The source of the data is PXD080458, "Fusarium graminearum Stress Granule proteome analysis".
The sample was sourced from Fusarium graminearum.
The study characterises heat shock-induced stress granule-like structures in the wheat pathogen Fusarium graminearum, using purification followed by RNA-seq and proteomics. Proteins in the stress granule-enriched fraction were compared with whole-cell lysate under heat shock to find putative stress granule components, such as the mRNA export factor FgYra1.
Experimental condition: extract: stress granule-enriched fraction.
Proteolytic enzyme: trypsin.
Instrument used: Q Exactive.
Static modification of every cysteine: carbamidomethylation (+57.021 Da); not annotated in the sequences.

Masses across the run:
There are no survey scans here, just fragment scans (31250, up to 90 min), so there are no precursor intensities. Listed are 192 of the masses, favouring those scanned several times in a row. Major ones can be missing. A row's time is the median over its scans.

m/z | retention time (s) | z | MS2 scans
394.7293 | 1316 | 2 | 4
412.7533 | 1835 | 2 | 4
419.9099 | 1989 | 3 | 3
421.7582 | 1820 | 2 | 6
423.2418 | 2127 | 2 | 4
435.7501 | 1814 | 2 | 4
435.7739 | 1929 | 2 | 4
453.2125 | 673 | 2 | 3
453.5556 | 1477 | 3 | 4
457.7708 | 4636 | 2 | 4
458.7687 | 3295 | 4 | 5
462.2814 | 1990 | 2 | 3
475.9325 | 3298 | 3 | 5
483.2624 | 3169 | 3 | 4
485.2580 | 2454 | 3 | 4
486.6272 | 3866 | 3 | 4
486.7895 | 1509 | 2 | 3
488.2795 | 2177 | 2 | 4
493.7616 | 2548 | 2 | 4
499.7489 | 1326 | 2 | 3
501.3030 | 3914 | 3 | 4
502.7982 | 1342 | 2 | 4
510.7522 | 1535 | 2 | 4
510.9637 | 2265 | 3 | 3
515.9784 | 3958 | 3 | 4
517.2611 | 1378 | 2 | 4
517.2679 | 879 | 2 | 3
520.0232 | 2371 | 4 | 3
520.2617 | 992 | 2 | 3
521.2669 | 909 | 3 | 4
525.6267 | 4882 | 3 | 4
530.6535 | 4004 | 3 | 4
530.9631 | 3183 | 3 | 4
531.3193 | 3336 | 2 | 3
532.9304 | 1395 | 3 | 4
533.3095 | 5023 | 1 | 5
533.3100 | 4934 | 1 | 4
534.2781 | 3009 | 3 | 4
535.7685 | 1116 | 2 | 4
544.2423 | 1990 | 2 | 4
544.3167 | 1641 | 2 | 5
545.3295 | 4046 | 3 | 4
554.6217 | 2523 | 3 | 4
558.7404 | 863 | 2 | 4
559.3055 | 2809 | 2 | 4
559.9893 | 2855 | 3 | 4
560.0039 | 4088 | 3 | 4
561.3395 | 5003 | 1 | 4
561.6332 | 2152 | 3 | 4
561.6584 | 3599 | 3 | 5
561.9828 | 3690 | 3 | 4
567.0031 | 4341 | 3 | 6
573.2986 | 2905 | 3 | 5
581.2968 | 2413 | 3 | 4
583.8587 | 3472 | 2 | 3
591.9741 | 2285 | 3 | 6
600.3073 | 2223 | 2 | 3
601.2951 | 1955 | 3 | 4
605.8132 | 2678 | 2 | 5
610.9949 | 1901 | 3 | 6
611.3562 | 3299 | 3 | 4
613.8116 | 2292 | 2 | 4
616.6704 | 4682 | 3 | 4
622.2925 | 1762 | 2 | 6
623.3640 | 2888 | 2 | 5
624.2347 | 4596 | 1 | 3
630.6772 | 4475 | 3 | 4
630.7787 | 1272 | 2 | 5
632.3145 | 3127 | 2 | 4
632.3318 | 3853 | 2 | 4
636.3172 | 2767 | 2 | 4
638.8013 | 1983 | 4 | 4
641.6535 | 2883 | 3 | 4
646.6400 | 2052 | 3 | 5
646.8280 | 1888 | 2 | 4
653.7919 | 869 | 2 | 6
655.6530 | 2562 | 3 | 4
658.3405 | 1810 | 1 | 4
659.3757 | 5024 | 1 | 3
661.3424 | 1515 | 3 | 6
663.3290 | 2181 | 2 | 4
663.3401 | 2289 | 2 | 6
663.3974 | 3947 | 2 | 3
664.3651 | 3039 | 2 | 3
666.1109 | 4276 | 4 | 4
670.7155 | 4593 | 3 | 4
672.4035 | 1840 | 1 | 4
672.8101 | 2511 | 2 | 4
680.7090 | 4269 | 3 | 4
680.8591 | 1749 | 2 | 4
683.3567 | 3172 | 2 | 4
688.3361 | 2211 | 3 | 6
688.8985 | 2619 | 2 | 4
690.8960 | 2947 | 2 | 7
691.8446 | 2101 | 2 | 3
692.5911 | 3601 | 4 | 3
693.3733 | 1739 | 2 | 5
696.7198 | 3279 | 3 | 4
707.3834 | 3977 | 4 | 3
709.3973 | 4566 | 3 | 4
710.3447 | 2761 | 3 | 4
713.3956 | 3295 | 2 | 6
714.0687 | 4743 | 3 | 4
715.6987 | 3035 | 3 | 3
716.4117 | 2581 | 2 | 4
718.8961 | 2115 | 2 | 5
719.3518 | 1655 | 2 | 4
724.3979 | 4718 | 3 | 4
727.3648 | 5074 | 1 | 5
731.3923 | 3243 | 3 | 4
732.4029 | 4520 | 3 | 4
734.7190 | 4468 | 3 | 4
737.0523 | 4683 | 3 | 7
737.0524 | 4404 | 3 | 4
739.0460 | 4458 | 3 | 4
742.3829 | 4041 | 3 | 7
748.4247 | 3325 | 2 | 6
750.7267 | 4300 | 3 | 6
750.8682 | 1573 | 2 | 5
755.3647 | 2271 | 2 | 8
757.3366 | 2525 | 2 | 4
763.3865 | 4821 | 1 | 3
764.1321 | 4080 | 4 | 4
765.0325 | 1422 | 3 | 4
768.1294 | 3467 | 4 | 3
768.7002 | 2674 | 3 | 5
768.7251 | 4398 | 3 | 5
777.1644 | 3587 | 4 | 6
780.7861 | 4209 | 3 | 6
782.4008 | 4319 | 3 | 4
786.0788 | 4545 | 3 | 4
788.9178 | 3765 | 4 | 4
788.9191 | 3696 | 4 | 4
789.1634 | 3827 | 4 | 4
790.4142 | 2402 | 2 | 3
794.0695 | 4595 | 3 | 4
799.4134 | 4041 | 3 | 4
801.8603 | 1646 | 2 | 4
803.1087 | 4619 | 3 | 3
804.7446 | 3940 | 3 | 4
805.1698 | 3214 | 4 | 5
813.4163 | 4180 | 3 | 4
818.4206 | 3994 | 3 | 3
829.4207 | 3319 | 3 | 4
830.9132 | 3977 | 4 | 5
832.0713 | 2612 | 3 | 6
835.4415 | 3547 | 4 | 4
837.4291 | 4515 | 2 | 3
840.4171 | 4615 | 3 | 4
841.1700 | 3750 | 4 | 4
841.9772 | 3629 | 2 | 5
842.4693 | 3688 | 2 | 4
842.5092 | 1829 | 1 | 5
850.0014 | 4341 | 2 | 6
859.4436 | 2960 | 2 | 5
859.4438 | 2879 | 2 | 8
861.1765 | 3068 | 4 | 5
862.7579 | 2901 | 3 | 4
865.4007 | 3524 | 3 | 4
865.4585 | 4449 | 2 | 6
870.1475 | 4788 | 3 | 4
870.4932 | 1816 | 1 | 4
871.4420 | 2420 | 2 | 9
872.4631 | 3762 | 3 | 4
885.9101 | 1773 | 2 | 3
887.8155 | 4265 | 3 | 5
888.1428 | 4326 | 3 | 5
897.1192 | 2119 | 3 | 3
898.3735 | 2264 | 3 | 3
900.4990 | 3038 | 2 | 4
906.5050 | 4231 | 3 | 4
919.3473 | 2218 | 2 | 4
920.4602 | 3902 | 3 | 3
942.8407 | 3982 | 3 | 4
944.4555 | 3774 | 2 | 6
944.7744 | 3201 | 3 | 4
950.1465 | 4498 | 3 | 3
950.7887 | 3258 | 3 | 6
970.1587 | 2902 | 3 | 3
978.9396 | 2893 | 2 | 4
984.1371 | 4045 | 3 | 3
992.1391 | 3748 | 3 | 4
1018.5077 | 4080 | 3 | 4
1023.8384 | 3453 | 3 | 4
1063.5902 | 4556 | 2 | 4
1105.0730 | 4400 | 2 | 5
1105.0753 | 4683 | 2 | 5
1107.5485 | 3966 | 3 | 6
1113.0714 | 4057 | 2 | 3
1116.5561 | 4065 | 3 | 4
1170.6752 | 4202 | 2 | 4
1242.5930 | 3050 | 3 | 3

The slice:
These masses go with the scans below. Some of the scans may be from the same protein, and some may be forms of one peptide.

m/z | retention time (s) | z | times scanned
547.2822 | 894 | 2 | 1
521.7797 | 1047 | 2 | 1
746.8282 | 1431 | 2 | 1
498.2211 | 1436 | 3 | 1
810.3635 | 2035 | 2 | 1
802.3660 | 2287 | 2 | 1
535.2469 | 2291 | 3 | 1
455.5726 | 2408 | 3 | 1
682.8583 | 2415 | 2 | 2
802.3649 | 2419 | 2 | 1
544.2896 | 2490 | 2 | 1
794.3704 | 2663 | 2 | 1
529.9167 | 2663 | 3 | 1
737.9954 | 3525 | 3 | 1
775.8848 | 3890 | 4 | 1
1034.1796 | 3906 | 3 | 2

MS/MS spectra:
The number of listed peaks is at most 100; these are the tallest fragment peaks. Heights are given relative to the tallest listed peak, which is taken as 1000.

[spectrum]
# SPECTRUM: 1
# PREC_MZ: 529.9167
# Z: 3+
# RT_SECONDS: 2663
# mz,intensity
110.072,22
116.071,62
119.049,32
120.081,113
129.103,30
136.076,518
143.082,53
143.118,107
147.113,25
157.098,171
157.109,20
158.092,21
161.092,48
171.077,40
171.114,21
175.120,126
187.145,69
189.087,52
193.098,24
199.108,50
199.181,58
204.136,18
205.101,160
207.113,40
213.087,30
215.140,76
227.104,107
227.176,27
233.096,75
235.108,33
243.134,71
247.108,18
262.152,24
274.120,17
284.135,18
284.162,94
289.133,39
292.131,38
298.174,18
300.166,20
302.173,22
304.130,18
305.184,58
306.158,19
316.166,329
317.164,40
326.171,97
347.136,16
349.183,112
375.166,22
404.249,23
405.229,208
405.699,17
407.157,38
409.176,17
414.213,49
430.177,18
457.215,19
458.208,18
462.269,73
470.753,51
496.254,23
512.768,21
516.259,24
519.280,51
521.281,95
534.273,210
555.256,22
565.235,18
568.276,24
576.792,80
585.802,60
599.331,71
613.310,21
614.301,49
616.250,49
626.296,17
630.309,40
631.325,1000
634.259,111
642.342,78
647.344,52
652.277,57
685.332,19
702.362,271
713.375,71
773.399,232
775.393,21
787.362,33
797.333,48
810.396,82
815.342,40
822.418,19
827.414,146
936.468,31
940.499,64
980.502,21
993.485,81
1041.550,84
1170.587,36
Interpreted peaks:
mz,ion
120.081,imm. F
136.076,imm. Y
143.082,internal AA
157.109,y1-H2O+
158.092,y1-NH3+
175.120,y1+
199.108,internal PE-CO
205.101,a2+
207.113,internal SF-CO
227.104,internal PE
233.096,b2+
235.108,internal SF
274.120,internal GSF-H2O
289.133,y2-NH3+
292.131,internal GSF
304.130,b3+
306.158,y2+
316.166,y5++
326.171,internal PEV
347.136,internal MAGS
405.229,y3+
430.177,b5-H2O+
457.215,internal PEVM
516.259,y4-H2O+
534.273,y4+
613.310,y5-H2O+
614.301,y11++
631.325,y5+
652.277,b7+
685.332,y6-NH3+
702.362,y6+
773.399,y7+
797.333,b8-H2O+
815.342,b8+
936.468,y8+
993.485,y9+
Proposed sequence: TMAGSFGYAAPEVMR, 99%
Probable second peptide in the scan: GINSSFAVYQDVTGK, charge 3, m/z 529.27; its peaks: y1+ 147.113, b2+ 171.114, y2+ 204.136, y3+ 305.184, y4+ 404.249, y5+ 519.280, y7+ 810.396, y9+ 980.502

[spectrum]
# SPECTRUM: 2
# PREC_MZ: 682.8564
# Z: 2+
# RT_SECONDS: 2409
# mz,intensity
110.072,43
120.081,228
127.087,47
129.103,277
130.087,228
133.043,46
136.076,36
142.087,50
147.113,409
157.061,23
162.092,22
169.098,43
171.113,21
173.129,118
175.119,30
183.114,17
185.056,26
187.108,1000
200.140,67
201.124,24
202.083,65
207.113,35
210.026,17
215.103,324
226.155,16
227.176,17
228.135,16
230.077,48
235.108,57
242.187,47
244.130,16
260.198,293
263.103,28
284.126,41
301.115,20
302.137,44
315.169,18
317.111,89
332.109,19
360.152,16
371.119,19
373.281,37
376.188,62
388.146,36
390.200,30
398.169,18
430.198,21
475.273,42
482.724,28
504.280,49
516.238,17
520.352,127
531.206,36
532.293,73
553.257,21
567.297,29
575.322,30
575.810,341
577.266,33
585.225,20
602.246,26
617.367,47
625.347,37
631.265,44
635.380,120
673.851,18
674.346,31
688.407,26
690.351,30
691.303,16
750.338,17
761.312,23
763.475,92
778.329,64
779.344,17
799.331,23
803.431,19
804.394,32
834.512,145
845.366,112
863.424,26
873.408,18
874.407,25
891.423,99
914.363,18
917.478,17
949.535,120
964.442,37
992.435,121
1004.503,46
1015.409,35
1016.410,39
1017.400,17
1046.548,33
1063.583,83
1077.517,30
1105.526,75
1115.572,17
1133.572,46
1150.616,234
Interpreted peaks:
mz,ion
120.081,imm. F
129.103,y1-H2O+
130.087,y1-NH3+
147.113,y1+
187.108,a2+
200.140,internal AK
202.083,internal SN
215.103,b2+
227.176,internal IL
230.077,internal ND
235.108,internal DF-CO
242.187,y2-H2O+
244.130,internal KD
260.198,y2+
263.103,internal DF
284.126,b3-H2O+
301.115,internal NDA
302.137,b3+
315.169,internal DAK
317.111,internal SND
373.281,y3+
376.188,internal DFI
388.146,internal SNDA
398.169,b4-H2O+
430.198,internal DAKD
475.273,y8++
504.280,internal KDFI
520.352,y4+
531.206,b5+
532.293,y9++
567.297,y10-NH3++
575.810,y10++
602.246,b6+
617.367,y5-H2O+
625.347,y11++
635.380,y5+
673.851,precursor-H2O++
674.346,precursor-NH3++
763.475,y6+
834.512,y7+
845.366,b8+
949.535,y8+
964.442,a9+
992.435,b9+
1046.548,y9-NH3+
1063.583,y9+
1105.526,b10+
1150.616,y10+
Proposed sequence: DVSNDAKDFILK, 99%

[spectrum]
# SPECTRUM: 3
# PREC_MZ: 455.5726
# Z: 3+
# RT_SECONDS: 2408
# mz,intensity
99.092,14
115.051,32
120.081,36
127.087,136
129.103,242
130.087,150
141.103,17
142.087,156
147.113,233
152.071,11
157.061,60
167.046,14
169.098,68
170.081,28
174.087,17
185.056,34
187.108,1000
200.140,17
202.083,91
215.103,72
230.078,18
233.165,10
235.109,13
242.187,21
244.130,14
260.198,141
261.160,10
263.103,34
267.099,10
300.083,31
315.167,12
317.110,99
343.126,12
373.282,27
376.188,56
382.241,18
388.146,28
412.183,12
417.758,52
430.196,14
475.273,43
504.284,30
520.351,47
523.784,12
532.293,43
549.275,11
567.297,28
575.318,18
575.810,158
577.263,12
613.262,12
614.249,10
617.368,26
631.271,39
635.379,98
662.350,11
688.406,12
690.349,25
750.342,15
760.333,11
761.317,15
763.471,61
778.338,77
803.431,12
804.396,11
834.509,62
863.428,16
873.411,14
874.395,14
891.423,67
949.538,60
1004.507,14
The same neutral mass as scan 2, in a different charge state and at about the same time. Shared peaks include scan 2's y4+, y5+, y6+, y7+, y8+, y8++, y9++ and y10++.
Interpreted peaks:
mz,ion
120.081,imm. F
129.103,y1-H2O+
130.087,y1-NH3+
147.113,y1+
174.087,internal SN-CO
187.108,a2+
200.140,internal AK
202.083,internal SN
215.103,b2+
230.078,internal ND
233.165,internal FI-CO
235.109,internal DF-CO
242.187,y2-H2O+
244.130,internal KD
260.198,y2+
261.160,internal FI
263.103,internal DF
315.167,internal DAK
317.110,internal SND
373.282,y3+
376.188,internal DFI
382.241,y6++
388.146,internal SNDA
417.758,y7++
430.196,internal DAKD
475.273,y8++
504.284,internal KDFI
520.351,y4+
523.784,y9-NH3++
532.293,y9++
567.297,y10-NH3++
575.810,y10++
617.368,y5-H2O+
635.379,y5+
763.471,y6+
834.509,y7+
949.538,y8+
Proposed sequence: DVSNDAKDFILK, 99%

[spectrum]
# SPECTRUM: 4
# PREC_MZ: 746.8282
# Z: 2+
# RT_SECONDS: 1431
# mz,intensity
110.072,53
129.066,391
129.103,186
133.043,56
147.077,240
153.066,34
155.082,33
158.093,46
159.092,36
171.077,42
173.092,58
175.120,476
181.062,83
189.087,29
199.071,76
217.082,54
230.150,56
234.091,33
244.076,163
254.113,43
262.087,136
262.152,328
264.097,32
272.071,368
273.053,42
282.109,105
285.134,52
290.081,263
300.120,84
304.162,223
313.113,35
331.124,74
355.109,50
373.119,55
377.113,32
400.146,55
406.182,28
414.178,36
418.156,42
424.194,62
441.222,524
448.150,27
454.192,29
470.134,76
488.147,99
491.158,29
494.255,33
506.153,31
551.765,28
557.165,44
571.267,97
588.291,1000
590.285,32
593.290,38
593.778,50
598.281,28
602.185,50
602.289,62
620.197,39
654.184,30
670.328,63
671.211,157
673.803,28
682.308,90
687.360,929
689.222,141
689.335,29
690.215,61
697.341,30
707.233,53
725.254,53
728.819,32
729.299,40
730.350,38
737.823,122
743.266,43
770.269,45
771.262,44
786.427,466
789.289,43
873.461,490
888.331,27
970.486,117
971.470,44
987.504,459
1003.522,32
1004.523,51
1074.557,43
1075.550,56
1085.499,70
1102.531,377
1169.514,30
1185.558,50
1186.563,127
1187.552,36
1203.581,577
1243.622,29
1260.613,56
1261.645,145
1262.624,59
Interpreted peaks:
mz,ion
110.072,imm. H
133.043,imm. C(cam)
158.093,y1-NH3+
175.120,y1+
189.087,internal TD-CO
199.071,internal TD-H2O
217.082,internal TD
262.087,a2+
272.071,b2-H2O+
285.134,internal FH
290.081,b2+
304.162,y2+
313.113,internal TDN-H2O
331.124,internal TDN
373.119,b3-H2O+
377.113,internal CTD
414.178,internal FHE
418.156,internal TDNS
424.194,y3-NH3+
441.222,y3+
488.147,b4-H2O+
491.158,internal CTDN
494.255,y8++
506.153,b4+
551.765,y9++
571.267,y4-NH3+
588.291,y4+
593.290,y10-H2O++
593.778,y10-NH3++
602.185,b5-H2O+
602.289,y10++
620.197,b5+
670.328,y5-NH3+
682.308,y11++
687.360,y5+
689.222,b6-H2O+
707.233,b6+
737.823,precursor-H2O++
786.427,y6+
873.461,y7+
970.486,y8-NH3+
987.504,y8+
1085.499,y9-NH3+
1102.531,y9+
1185.558,y10-H2O+
1186.563,y10-NH3+
1203.581,y10+
Proposed sequence: ECTDNSVVFHER, 99%

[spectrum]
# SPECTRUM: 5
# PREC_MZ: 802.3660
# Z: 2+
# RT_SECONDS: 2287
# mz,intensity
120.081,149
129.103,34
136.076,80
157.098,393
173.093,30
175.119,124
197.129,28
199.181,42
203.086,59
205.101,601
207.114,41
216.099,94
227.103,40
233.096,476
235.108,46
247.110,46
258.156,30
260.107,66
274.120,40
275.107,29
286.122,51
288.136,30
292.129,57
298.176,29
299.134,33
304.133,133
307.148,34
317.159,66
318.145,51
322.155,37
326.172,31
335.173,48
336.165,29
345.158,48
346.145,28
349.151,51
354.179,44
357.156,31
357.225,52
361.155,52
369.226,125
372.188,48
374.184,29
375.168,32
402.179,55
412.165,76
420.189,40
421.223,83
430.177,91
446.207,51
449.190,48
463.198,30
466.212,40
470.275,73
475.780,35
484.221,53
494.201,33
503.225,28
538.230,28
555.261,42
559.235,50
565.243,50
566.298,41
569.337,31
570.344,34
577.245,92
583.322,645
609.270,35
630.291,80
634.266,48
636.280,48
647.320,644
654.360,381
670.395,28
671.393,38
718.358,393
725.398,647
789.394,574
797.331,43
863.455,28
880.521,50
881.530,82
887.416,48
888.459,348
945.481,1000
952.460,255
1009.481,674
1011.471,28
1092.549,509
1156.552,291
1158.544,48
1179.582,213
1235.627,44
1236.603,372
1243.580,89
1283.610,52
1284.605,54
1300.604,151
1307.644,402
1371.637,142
Against scan 1, the neutral mass is about 15.99 Da heavier. The peaks in common include scan 1's b2+, b3+ and y1+. Shifted by that mass: that scan's y2+ to 322.155, y3+ to 421.223, y5+ to 647.320, y6+ to 718.358, y7+ to 789.394.
Interpreted peaks:
mz,ion
120.081,imm. F
136.076,imm. Y
175.119,y1+
203.086,internal MA
205.101,a2+
207.114,internal SF-CO
216.099,internal AGS
227.103,internal PE
233.096,b2+
235.108,internal SF
247.110,internal VM[Oxidation]
258.156,y2-CH4SO+
260.107,internal MAG
274.120,internal GSF-H2O
286.122,b3-H2O+
292.129,internal GSF
304.133,b3+
322.155,y2+
326.172,internal PEV
349.151,internal GSFG
357.225,y3-CH4SO+
361.155,b4+
421.223,y3+
430.177,b5-H2O+
577.245,b6-H2O+
583.322,y5-CH4SO+
630.291,y5-NH3+
634.266,b7-H2O+
647.320,y5+
654.360,y6-CH4SO+
718.358,y6+
725.398,y7-CH4SO+
789.394,y7+
797.331,b8-H2O+
888.459,y8-CH4SO+
945.481,y9-CH4SO+
952.460,y8+
1009.481,y9+
1092.549,y10-CH4SO+
1156.552,y10+
1179.582,y11-CH4SO+
1236.603,y12-CH4SO+
1243.580,y11+
1300.604,y12+
1307.644,y13-CH4SO+
1371.637,y13+
Proposed sequence: TMAGSFGYAAPEVM[Oxidation]R, 99%

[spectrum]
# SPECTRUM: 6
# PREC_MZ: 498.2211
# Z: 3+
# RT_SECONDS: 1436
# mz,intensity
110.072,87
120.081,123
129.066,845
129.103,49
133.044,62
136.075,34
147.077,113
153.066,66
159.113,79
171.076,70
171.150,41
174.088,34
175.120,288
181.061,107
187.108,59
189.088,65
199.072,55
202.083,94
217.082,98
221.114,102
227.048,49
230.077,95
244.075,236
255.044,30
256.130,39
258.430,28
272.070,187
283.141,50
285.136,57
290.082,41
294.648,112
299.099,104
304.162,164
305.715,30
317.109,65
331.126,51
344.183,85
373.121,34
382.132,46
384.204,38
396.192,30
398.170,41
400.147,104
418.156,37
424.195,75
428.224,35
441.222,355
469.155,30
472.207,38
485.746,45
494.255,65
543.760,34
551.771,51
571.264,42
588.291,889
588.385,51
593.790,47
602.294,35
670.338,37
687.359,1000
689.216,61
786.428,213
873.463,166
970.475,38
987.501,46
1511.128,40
The same neutral mass as scan 4, at another charge and at about the same time. The peaks in common include that scan's y4+, y5+, y6+, y7+, y8+, y8++, y9++ and y10++.
Interpreted peaks:
mz,ion
110.072,imm. H
120.081,imm. F
133.044,imm. C(cam)
159.113,internal SV-CO
174.088,internal NS-CO
175.120,y1+
187.108,internal SV
189.088,internal TD-CO
199.072,internal TD-H2O
202.083,internal NS
217.082,internal TD
221.114,y3++
230.077,internal DN
272.070,b2-H2O+
285.136,internal FH
290.082,b2+
294.648,y4++
299.099,internal DNS-H2O
304.162,y2+
317.109,internal DNS
331.126,internal TDN
344.183,y5++
373.121,b3-H2O+
384.204,internal VFH
418.156,internal TDNS
424.195,y3-NH3+
428.224,y7-H2O++
441.222,y3+
485.746,y8-NH3++
494.255,y8++
551.771,y9++
571.264,y4-NH3+
588.291,y4+
602.294,y10++
670.338,y5-NH3+
687.359,y5+
689.216,b6-H2O+
786.428,y6+
873.463,y7+
970.475,y8-NH3+
987.501,y8+
Proposed sequence: ECTDNSVVFHER, 99%

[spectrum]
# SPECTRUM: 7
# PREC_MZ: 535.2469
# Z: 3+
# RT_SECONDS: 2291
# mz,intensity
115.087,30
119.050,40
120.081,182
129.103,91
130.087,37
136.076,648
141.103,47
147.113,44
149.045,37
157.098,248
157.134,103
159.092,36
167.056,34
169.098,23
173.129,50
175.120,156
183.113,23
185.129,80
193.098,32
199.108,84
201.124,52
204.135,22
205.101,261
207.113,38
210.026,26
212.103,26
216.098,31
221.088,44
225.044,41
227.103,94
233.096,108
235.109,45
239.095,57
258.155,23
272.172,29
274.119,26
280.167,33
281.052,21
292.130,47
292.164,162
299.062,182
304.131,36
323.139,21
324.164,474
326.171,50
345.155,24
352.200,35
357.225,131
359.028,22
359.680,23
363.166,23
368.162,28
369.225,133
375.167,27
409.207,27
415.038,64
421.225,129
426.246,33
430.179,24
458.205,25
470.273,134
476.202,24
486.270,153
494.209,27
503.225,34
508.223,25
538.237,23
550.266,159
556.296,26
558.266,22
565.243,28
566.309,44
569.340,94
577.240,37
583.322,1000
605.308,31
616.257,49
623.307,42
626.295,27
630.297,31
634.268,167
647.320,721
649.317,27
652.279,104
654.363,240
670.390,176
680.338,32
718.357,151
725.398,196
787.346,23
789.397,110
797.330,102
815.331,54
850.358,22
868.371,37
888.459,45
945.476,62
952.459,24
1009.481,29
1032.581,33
The same neutral mass as scan 5, at another charge and at about the same time. Shared peaks include scan 5's b3+, y1+, y3+, y5+, y6+, y7+, y8+ and y9+.
Interpreted peaks:
mz,ion
120.081,imm. F
136.076,imm. Y
141.103,internal AP-CO
169.098,internal AP
175.120,y1+
199.108,internal PE-CO
205.101,a2+
207.113,internal SF-CO
216.098,internal AGS
227.103,internal PE
233.096,b2+
235.109,internal SF
258.155,y2-CH4SO+
274.119,internal GSF-H2O
292.130,internal GSF
292.164,y5-CH4SO++
304.131,b3+
324.164,y5++
326.171,internal PEV
357.225,y3-CH4SO+
359.680,y6++
363.166,internal AGSF
368.162,internal FGY
421.225,y3+
430.179,b5-H2O+
486.270,y4-CH4SO+
550.266,y4+
577.240,b6-H2O+
583.322,y5-CH4SO+
630.297,y5-NH3+
634.268,b7-H2O+
647.320,y5+
652.279,b7+
654.363,y6-CH4SO+
718.357,y6+
725.398,y7-CH4SO+
789.397,y7+
797.330,b8-H2O+
868.371,b9-H2O+
888.459,y8-CH4SO+
945.476,y9-CH4SO+
952.459,y8+
1009.481,y9+
Proposed sequence: TMAGSFGYAAPEVM[Oxidation]R, 99%

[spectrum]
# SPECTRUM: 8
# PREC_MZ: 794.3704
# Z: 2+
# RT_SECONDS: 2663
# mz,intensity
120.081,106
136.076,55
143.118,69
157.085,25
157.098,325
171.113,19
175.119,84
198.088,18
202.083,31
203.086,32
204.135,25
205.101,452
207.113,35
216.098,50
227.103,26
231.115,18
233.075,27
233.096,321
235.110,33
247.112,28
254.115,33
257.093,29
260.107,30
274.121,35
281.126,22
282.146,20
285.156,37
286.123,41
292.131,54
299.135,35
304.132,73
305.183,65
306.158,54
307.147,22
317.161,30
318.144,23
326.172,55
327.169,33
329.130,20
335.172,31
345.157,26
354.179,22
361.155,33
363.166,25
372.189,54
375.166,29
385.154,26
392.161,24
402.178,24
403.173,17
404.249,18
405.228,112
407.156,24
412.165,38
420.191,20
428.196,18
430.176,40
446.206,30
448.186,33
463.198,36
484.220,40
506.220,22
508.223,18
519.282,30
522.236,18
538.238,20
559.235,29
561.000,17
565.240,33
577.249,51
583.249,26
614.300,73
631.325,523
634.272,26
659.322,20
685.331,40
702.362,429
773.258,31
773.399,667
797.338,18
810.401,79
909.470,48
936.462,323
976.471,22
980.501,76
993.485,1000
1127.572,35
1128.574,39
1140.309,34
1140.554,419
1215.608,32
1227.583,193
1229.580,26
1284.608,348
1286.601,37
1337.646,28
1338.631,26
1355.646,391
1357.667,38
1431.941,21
The same neutral mass as scan 1, in a different charge state and at about the same time. The peaks in common include scan 1's y2+, y3+, y5+, y6+, y7+, y8+, y9+ and y11++.
Interpreted peaks:
mz,ion
120.081,imm. F
136.076,imm. Y
175.119,y1+
198.088,internal AGS-H2O
203.086,internal MA
205.101,a2+
207.113,internal SF-CO
216.098,internal AGS
227.103,internal PE
231.115,internal VM
233.096,b2+
235.110,internal SF
260.107,internal MAG
274.121,internal GSF-H2O
286.123,b3-H2O+
292.131,internal GSF
304.132,b3+
306.158,y2+
326.172,internal PEV
361.155,b4+
363.166,internal AGSF
405.228,y3+
420.191,a5+
430.176,b5-H2O+
448.186,b5+
577.249,b6-H2O+
614.300,y11++
631.325,y5+
634.272,b7-H2O+
685.331,y6-NH3+
702.362,y6+
773.399,y7+
797.338,b8-H2O+
936.462,y8+
993.485,y9+
1140.554,y10+
1227.583,y11+
1284.608,y12+
1337.646,y13-H2O+
1355.646,y13+
Proposed sequence: TMAGSFGYAAPEVMR, 99%
Probable second peptide in the scan: GINSSFAVYQDVTGK, charge 2, m/z 793.40; its peaks: b2+ 171.113, y2+ 204.135, b3+ 285.156, y3+ 305.183, b4+ 372.189, y4+ 404.249, y5+ 519.282, y7+ 810.401, y8+ 909.470, y9+ 980.501, y10+ 1127.572

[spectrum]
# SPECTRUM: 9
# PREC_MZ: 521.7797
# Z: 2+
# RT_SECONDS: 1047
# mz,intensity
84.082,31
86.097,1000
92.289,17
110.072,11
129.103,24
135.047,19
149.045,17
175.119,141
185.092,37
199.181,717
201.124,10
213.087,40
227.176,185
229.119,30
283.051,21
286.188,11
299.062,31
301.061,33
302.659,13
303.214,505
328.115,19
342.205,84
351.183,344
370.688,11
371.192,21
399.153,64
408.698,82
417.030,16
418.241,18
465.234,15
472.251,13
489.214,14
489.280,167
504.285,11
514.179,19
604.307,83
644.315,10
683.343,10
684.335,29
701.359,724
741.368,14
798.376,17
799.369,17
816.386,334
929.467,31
Interpreted peaks:
mz,ion
84.082,imm. K-NH3
86.097,imm. L/I
175.119,y1+
185.092,internal DP-CO
199.181,a2+
201.124,internal ID-CO
213.087,internal DP
227.176,b2+
229.119,internal ID
286.188,y2-NH3+
302.659,y5++
303.214,y2+
328.115,internal DPD
342.205,b3+
351.183,y6++
399.153,internal DPDA
408.698,y7++
418.241,y3+
472.251,y4-NH3+
489.280,y4+
604.307,y5+
683.343,y6-H2O+
684.335,y6-NH3+
701.359,y6+
798.376,y7-H2O+
816.386,y7+
929.467,y8+
Proposed sequence: LIDPDADKR, 99%

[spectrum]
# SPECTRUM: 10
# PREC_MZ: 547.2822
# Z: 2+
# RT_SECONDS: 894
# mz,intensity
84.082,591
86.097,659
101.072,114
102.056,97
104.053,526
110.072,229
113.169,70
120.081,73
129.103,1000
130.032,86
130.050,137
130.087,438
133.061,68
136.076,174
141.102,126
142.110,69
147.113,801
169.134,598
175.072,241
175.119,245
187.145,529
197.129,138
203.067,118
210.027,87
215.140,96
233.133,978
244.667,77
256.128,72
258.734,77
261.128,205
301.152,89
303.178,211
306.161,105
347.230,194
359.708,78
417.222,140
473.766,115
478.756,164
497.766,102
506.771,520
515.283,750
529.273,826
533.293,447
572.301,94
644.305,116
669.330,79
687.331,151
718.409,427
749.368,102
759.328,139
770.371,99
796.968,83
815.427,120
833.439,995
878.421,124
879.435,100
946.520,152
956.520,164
Interpreted peaks:
mz,ion
84.082,imm. K-NH3
86.097,imm. L/I
102.056,imm. E
104.053,imm. M
129.103,y1-H2O+
130.087,y1-NH3+
147.113,y1+
197.129,b2-CH4SO+
233.133,a2+
261.128,b2+
301.152,internal DGK
347.230,y3+
359.708,y7++
417.222,y8++
473.766,y9++
515.283,y5-H2O+
533.293,y5+
718.409,y7+
770.371,b8-CH4SO+
815.427,y8-H2O+
833.439,y8+
946.520,y9+
Proposed sequence: M[Oxidation]LDGKGESLK, 99%

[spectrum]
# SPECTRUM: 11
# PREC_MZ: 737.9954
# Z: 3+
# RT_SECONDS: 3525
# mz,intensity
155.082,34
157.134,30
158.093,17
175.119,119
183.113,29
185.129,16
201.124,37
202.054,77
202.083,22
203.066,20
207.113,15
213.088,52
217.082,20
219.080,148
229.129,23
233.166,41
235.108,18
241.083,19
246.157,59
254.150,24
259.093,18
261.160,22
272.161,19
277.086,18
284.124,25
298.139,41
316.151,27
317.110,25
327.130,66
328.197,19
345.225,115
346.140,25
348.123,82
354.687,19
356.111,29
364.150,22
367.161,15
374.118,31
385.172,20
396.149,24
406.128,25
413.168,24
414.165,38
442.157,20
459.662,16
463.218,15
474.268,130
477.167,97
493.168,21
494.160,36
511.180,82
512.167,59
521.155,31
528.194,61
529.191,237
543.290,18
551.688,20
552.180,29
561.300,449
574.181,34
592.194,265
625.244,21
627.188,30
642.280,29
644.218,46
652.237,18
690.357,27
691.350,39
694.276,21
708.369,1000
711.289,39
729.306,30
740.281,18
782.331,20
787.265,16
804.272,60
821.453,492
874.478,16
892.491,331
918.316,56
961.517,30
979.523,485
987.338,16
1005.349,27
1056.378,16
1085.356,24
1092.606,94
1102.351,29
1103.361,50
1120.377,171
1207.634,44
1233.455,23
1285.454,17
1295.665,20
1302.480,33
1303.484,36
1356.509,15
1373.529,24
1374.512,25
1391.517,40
Interpreted peaks:
mz,ion
155.082,b2-CH4SO+
157.134,internal AI-CO
158.093,y1-NH3+
175.119,y1+
183.113,internal LS-H2O
185.129,internal AI
201.124,internal LS
202.083,internal NS
203.066,internal SD
207.113,internal FS-CO
213.088,internal DP
217.082,internal SE
219.080,b2+
229.129,y2-NH3+
233.166,internal IF-CO
235.108,internal FS
241.083,internal EE-H2O
246.157,y2+
254.150,internal LSA-H2O
259.093,internal EE
261.160,internal IF
272.161,internal LSA
277.086,internal M[Oxidation]E
284.124,b3-CH4SO+
298.139,internal SDL-H2O
316.151,internal SDL
317.110,internal DNS
327.130,internal PDN
328.197,y3-NH3+
345.225,y3+
346.140,internal FSE-H2O
348.123,b3+
354.687,y6++
356.111,internal EED-H2O
364.150,internal FSE
374.118,internal EED
406.128,internal M[Oxidation]EE
413.168,b4-CH4SO+
414.165,internal PDNS
442.157,internal DPDN
463.218,internal FSEV
474.268,y4+
477.167,b4+
521.155,internal M[Oxidation]EED
528.194,b5-CH4SO+
529.191,internal PDNSD
543.290,y5-H2O+
561.300,y5+
574.181,b5-H2O+
592.194,b5+
625.244,b6-CH4SO+
690.357,y6-H2O+
708.369,y6+
804.272,b7+
821.453,y7+
874.478,y8-H2O+
892.491,y8+
918.316,b8+
961.517,y9-H2O+
979.523,y9+
987.338,b9-H2O+
1005.349,b9+
1056.378,b10-CH4SO+
1092.606,y10+
1120.377,b10+
1207.634,y11+
1233.455,b11+
1302.480,b12-H2O+
1303.484,b12-H2O+ isotope
1373.529,b13-H2O+
1374.512,b13-NH3+
Proposed sequence: AM[Oxidation]EEDPDNSDLSAIFSEVAR, 99%

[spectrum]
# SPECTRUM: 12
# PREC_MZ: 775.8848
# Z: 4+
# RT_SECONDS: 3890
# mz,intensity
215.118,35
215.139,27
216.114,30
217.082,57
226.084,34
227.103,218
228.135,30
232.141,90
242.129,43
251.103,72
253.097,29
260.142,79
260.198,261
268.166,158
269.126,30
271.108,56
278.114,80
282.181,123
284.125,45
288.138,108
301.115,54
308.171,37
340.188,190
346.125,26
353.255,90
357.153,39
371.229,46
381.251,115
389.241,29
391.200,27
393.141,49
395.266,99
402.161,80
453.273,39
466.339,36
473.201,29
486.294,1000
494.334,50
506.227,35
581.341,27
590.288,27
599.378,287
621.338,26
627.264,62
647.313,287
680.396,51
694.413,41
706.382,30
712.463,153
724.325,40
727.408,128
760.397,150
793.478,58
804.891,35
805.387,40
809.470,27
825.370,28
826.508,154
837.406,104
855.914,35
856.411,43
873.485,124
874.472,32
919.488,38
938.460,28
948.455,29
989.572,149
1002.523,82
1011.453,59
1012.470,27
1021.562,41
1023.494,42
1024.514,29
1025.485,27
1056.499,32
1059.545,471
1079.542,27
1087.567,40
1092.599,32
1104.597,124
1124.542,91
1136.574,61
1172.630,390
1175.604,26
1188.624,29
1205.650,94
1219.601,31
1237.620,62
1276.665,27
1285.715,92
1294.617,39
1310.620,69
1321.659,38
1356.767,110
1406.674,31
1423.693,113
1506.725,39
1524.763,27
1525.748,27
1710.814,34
Interpreted peaks:
mz,ion
215.139,internal LT
217.082,internal SE
227.103,internal PE
228.135,internal NL
260.142,a2+
260.198,y2+
278.114,internal YN
288.138,b2+
301.115,internal GEN
308.171,internal LGH
340.188,internal LPE
346.125,internal SEE
357.153,b3-H2O+
371.229,y3-H2O+
389.241,y3+
391.200,internal YNL
393.141,internal DYN
402.161,internal TGEN
453.273,internal LLPE
486.294,y4+
506.227,b9++
599.378,y5+
712.463,y6+
760.397,y13++
809.470,y7-NH3+
826.508,y7+
855.914,b15++
856.411,b15++ isotope
948.455,b17++
989.572,y8+
1011.453,b9+
1056.499,b19++
1087.567,y9-NH3+
1104.597,y9+
1124.542,b10+
1188.624,y10-NH3+
1205.650,y10+
1276.665,y11+
1310.620,b11+
1423.693,b12+
1506.725,b13-H2O+
1524.763,b13+
1710.814,b15+
Proposed sequence: WTSEEALGHIWLTGENATDYNLLPEIK, 99%

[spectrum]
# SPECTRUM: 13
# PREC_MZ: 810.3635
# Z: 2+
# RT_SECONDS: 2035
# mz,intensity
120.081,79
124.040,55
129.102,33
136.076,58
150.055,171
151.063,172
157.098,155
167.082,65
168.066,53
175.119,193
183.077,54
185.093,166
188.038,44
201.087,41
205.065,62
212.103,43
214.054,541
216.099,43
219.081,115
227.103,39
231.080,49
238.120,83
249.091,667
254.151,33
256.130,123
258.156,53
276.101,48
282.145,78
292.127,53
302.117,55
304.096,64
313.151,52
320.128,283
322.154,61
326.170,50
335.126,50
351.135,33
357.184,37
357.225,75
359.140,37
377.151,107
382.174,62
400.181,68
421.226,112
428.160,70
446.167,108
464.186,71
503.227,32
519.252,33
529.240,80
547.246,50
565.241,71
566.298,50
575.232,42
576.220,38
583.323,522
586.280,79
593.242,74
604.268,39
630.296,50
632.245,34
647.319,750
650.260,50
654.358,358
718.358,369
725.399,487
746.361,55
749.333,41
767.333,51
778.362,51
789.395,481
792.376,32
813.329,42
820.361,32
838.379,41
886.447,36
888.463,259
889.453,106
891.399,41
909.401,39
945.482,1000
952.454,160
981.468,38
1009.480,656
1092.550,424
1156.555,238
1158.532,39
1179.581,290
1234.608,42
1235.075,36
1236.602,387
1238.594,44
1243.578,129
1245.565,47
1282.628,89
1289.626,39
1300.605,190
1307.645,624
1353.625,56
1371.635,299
Compared with scan 7, the neutral mass is about 15.99 Da heavier. The peaks in common include scan 7's y1+, y3+, y5+, y6+, y7+, y8+ and y9+. Moved by the same mass: scan 7's b2+ to 249.091, b3+ to 320.128.
Interpreted peaks:
mz,ion
120.081,imm. F
136.076,imm. Y
175.119,y1+
185.093,b2-CH4SO+
216.099,internal AGS
231.080,b2-H2O+
249.091,b2+
256.130,b3-CH4SO+
258.156,y2-CH4SO+
276.101,internal M[Oxidation]AG
292.127,internal GSF
302.117,b3-H2O+
313.151,b4-CH4SO+
320.128,b3+
322.154,y2+
326.170,internal PEV
357.225,y3-CH4SO+
359.140,b4-H2O+
377.151,b4+
400.181,b5-CH4SO+
421.226,y3+
446.167,b5-H2O+
464.186,b5+
583.323,y5-CH4SO+
593.242,b6-H2O+
630.296,y5-NH3+
647.319,y5+
650.260,b7-H2O+
654.358,y6-CH4SO+
718.358,y6+
725.399,y7-CH4SO+
767.333,b8-CH4SO+
778.362,precursor-CH4SO++
789.395,y7+
813.329,b8-H2O+
838.379,b9-CH4SO+
888.463,y8-CH4SO+
945.482,y9-CH4SO+
952.454,y8+
1009.480,y9+
1092.550,y10-CH4SO+
1156.555,y10+
1179.581,y11-CH4SO+
1236.602,y12-CH4SO+
1243.578,y11+
1300.605,y12+
1307.645,y13-CH4SO+
1353.625,y13-H2O+
1371.635,y13+
Proposed sequence: TM[Oxidation]AGSFGYAAPEVM[Oxidation]R, 99%

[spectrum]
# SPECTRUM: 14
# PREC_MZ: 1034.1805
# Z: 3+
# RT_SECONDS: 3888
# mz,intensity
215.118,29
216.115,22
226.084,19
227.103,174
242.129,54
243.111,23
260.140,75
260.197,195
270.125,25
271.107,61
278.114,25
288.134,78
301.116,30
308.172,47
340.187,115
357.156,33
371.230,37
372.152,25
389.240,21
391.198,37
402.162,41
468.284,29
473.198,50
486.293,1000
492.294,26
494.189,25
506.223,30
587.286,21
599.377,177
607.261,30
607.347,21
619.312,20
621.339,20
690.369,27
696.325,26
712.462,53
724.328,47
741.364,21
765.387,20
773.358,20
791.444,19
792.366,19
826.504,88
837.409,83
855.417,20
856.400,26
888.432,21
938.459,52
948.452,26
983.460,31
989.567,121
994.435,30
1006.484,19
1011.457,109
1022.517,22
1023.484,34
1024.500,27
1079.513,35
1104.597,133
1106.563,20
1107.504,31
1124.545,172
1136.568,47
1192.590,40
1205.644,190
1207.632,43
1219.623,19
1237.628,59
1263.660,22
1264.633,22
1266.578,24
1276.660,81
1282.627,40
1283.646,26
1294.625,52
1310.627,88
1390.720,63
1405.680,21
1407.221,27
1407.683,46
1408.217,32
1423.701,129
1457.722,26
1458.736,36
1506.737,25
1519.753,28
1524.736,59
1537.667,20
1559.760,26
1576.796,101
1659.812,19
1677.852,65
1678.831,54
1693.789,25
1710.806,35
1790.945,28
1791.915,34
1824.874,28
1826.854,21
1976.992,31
The same neutral mass as scan 12, at another charge and at about the same time. Recurring here: scan 12's y4+, y5+, y6+, y7+, y8+, y9+, y10+ and y11+.
Interpreted peaks:
mz,ion
227.103,internal PE
260.140,a2+
260.197,y2+
270.125,b2-H2O+
278.114,internal YN
288.134,b2+
301.116,internal GEN
308.172,internal LGH
340.187,internal LPE
357.156,b3-H2O+
371.230,y3-H2O+
372.152,internal GENA
389.240,y3+
391.198,internal YNL
402.162,internal TGEN
468.284,y4-H2O+
486.293,y4+
494.189,internal TDYN
506.223,b9++
599.377,y5+
712.462,y6+
826.504,y7+
856.400,b8-H2O+
948.452,b17++
983.460,a9+
989.567,y8+
1011.457,b9+
1104.597,y9+
1124.545,b10+
1205.644,y10+
1276.660,y11+
1282.627,a11+
1310.627,b11+
1390.720,y12+
1405.680,b12-H2O+
1407.221,y25++
1423.701,b12+
1457.722,y26++
1506.737,b13-H2O+
1519.753,y13+
1524.736,b13+
1559.760,y14-NH3+
1576.796,y14+
1659.812,y15-H2O+
1677.852,y15+
1710.806,b15+
1790.945,y16+
1824.874,b16+
1976.992,y17+
Proposed sequence: WTSEEALGHIWLTGENATDYNLLPEIK, 99%

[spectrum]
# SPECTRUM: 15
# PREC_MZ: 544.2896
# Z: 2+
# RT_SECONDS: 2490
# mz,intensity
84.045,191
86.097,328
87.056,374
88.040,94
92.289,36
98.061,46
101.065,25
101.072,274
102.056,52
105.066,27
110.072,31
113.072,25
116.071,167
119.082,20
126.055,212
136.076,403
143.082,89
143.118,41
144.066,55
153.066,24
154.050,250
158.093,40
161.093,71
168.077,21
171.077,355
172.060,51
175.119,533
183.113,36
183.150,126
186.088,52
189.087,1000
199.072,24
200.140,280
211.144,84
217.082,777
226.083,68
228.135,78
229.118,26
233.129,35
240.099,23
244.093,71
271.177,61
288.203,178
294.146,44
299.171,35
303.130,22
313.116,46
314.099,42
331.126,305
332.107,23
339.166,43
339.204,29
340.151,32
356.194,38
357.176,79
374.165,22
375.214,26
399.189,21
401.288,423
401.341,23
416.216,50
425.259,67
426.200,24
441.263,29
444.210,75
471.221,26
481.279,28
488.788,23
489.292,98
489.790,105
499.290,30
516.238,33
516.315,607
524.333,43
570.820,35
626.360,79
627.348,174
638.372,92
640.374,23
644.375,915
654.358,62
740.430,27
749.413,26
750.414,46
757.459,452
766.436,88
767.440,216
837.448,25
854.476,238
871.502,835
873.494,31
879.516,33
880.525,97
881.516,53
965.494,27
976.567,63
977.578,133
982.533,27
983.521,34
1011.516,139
Interpreted peaks:
mz,ion
84.045,imm. E-H2O
86.097,imm. L/I
87.056,imm. N
88.040,imm. D
101.072,imm. Q
102.056,imm. E
158.093,y1-NH3+
175.119,y1+
189.087,a2+
199.072,b2-H2O+
200.140,internal NL-CO
217.082,b2+
226.083,internal EN-H2O
228.135,internal NL
229.118,internal DL
244.093,internal EN
271.177,y2-NH3+
288.203,y2+
303.130,a3+
313.116,b3-H2O+
314.099,b3-NH3+
331.126,b3+
339.166,internal ENL-H2O
356.194,internal NLQ
357.176,internal ENL
401.288,y3+
416.216,a4+
426.200,b4-H2O+
444.210,b4+
471.221,internal NLQD
499.290,y4-NH3+
516.315,y4+
626.360,y5-H2O+
627.348,y5-NH3+
644.375,y5+
740.430,y6-NH3+
757.459,y6+
854.476,y7-NH3+
871.502,y7+
982.533,y8-H2O+
983.521,y8-NH3+
Proposed sequence: SENLQDLIR, 99%

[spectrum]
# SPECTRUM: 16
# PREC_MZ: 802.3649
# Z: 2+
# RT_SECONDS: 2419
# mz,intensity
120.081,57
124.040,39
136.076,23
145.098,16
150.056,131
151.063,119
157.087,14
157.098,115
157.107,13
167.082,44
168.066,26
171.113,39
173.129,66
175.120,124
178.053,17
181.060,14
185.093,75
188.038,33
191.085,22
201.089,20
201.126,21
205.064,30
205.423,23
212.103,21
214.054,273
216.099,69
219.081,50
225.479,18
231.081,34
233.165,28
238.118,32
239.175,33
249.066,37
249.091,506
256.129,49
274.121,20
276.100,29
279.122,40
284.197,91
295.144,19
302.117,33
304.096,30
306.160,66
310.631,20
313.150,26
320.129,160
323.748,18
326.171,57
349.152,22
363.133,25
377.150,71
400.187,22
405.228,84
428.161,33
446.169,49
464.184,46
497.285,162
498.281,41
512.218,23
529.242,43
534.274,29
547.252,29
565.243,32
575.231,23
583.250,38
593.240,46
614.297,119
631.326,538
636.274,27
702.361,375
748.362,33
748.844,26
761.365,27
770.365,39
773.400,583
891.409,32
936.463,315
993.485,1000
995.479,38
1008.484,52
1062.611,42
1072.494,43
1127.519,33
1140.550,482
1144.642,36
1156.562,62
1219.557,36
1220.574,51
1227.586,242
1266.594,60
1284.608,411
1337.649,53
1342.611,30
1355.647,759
Against scan 13, this peptide measures about 16.00 Da lighter. Shared peaks include that scan's b2+, b3+, b4+, b5+ and y1+. Shifted by that mass: scan 13's y2+ to 306.160, y3+ to 405.228, y5+ to 631.326, y6+ to 702.361, y7+ to 773.400.
Interpreted peaks:
mz,ion
120.081,imm. F
136.076,imm. Y
175.120,y1+
185.093,b2-CH4SO+
191.085,internal M[Oxidation]A-CO
216.099,internal AGS
219.081,internal M[Oxidation]A
231.081,b2-H2O+
249.091,b2+
256.129,b3-CH4SO+
276.100,internal M[Oxidation]AG
302.117,b3-H2O+
306.160,y2+
313.150,b4-CH4SO+
320.129,b3+
326.171,internal PEV
349.152,internal GSFG
363.133,internal M[Oxidation]AGS
377.150,b4+
400.187,b5-CH4SO+
405.228,y3+
446.169,b5-H2O+
464.184,b5+
534.274,y4+
547.252,b6-CH4SO+
593.240,b6-H2O+
614.297,y11++
631.326,y5+
702.361,y6+
770.365,precursor-CH4SO++
773.400,y7+
936.463,y8+
993.485,y9+
1140.550,y10+
1227.586,y11+
1266.594,y12-H2O+
1284.608,y12+
1355.647,y13+
Proposed sequence: TM[Oxidation]AGSFGYAAPEVMR, 99%

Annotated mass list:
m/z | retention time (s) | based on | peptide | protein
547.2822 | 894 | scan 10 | M[Oxidation]LDGKGESLK | calcium/calmodulin-dependent protein kinase (A0A4E9EI19)
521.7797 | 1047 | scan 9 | LIDPDADKR | calcium/calmodulin-dependent protein kinase (A0A4E9EI19)
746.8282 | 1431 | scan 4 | ECTDNSVVFHER | calcium/calmodulin-dependent protein kinase (A0A4E9EI19)
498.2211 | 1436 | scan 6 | ECTDNSVVFHER | calcium/calmodulin-dependent protein kinase (A0A4E9EI19)
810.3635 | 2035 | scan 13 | TM[Oxidation]AGSFGYAAPEVM[Oxidation]R | calcium/calmodulin-dependent protein kinase (A0A4E9EI19)
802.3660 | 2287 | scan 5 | TMAGSFGYAAPEVM[Oxidation]R | calcium/calmodulin-dependent protein kinase (A0A4E9EI19)
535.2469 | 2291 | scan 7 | TMAGSFGYAAPEVM[Oxidation]R | calcium/calmodulin-dependent protein kinase (A0A4E9EI19)
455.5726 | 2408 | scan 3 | DVSNDAKDFILK | calcium/calmodulin-dependent protein kinase (A0A4E9EI19)
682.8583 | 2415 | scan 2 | DVSNDAKDFILK | calcium/calmodulin-dependent protein kinase (A0A4E9EI19)
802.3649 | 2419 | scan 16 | TM[Oxidation]AGSFGYAAPEVMR | calcium/calmodulin-dependent protein kinase (A0A4E9EI19)
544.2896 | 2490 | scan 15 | SENLQDLIR | calcium/calmodulin-dependent protein kinase (A0A4E9EI19)
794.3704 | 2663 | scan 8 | TMAGSFGYAAPEVMR | calcium/calmodulin-dependent protein kinase (A0A4E9EI19)
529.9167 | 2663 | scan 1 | TMAGSFGYAAPEVMR | calcium/calmodulin-dependent protein kinase (A0A4E9EI19)
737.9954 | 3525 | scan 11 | AM[Oxidation]EEDPDNSDLSAIFSEVAR | calcium/calmodulin-dependent protein kinase (A0A4E9EI19)
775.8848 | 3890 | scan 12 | WTSEEALGHIWLTGENATDYNLLPEIK | calcium/calmodulin-dependent protein kinase (A0A4E9EI19)
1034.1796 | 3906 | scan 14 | WTSEEALGHIWLTGENATDYNLLPEIK | calcium/calmodulin-dependent protein kinase (A0A4E9EI19)

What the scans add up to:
- Scans 1, 2, 3, 4, 5, 6, 7, 8, 9, 10, 11, 12, 13, 14, 15 and 16: 8 peptides of calcium/calmodulin-dependent protein kinase (FUG_LOCUS477335, A0A4E9EI19, Gibberella zeae). These scans cover residues 169-193, 222-242, 246-293 and 319-338 of its 368 residues.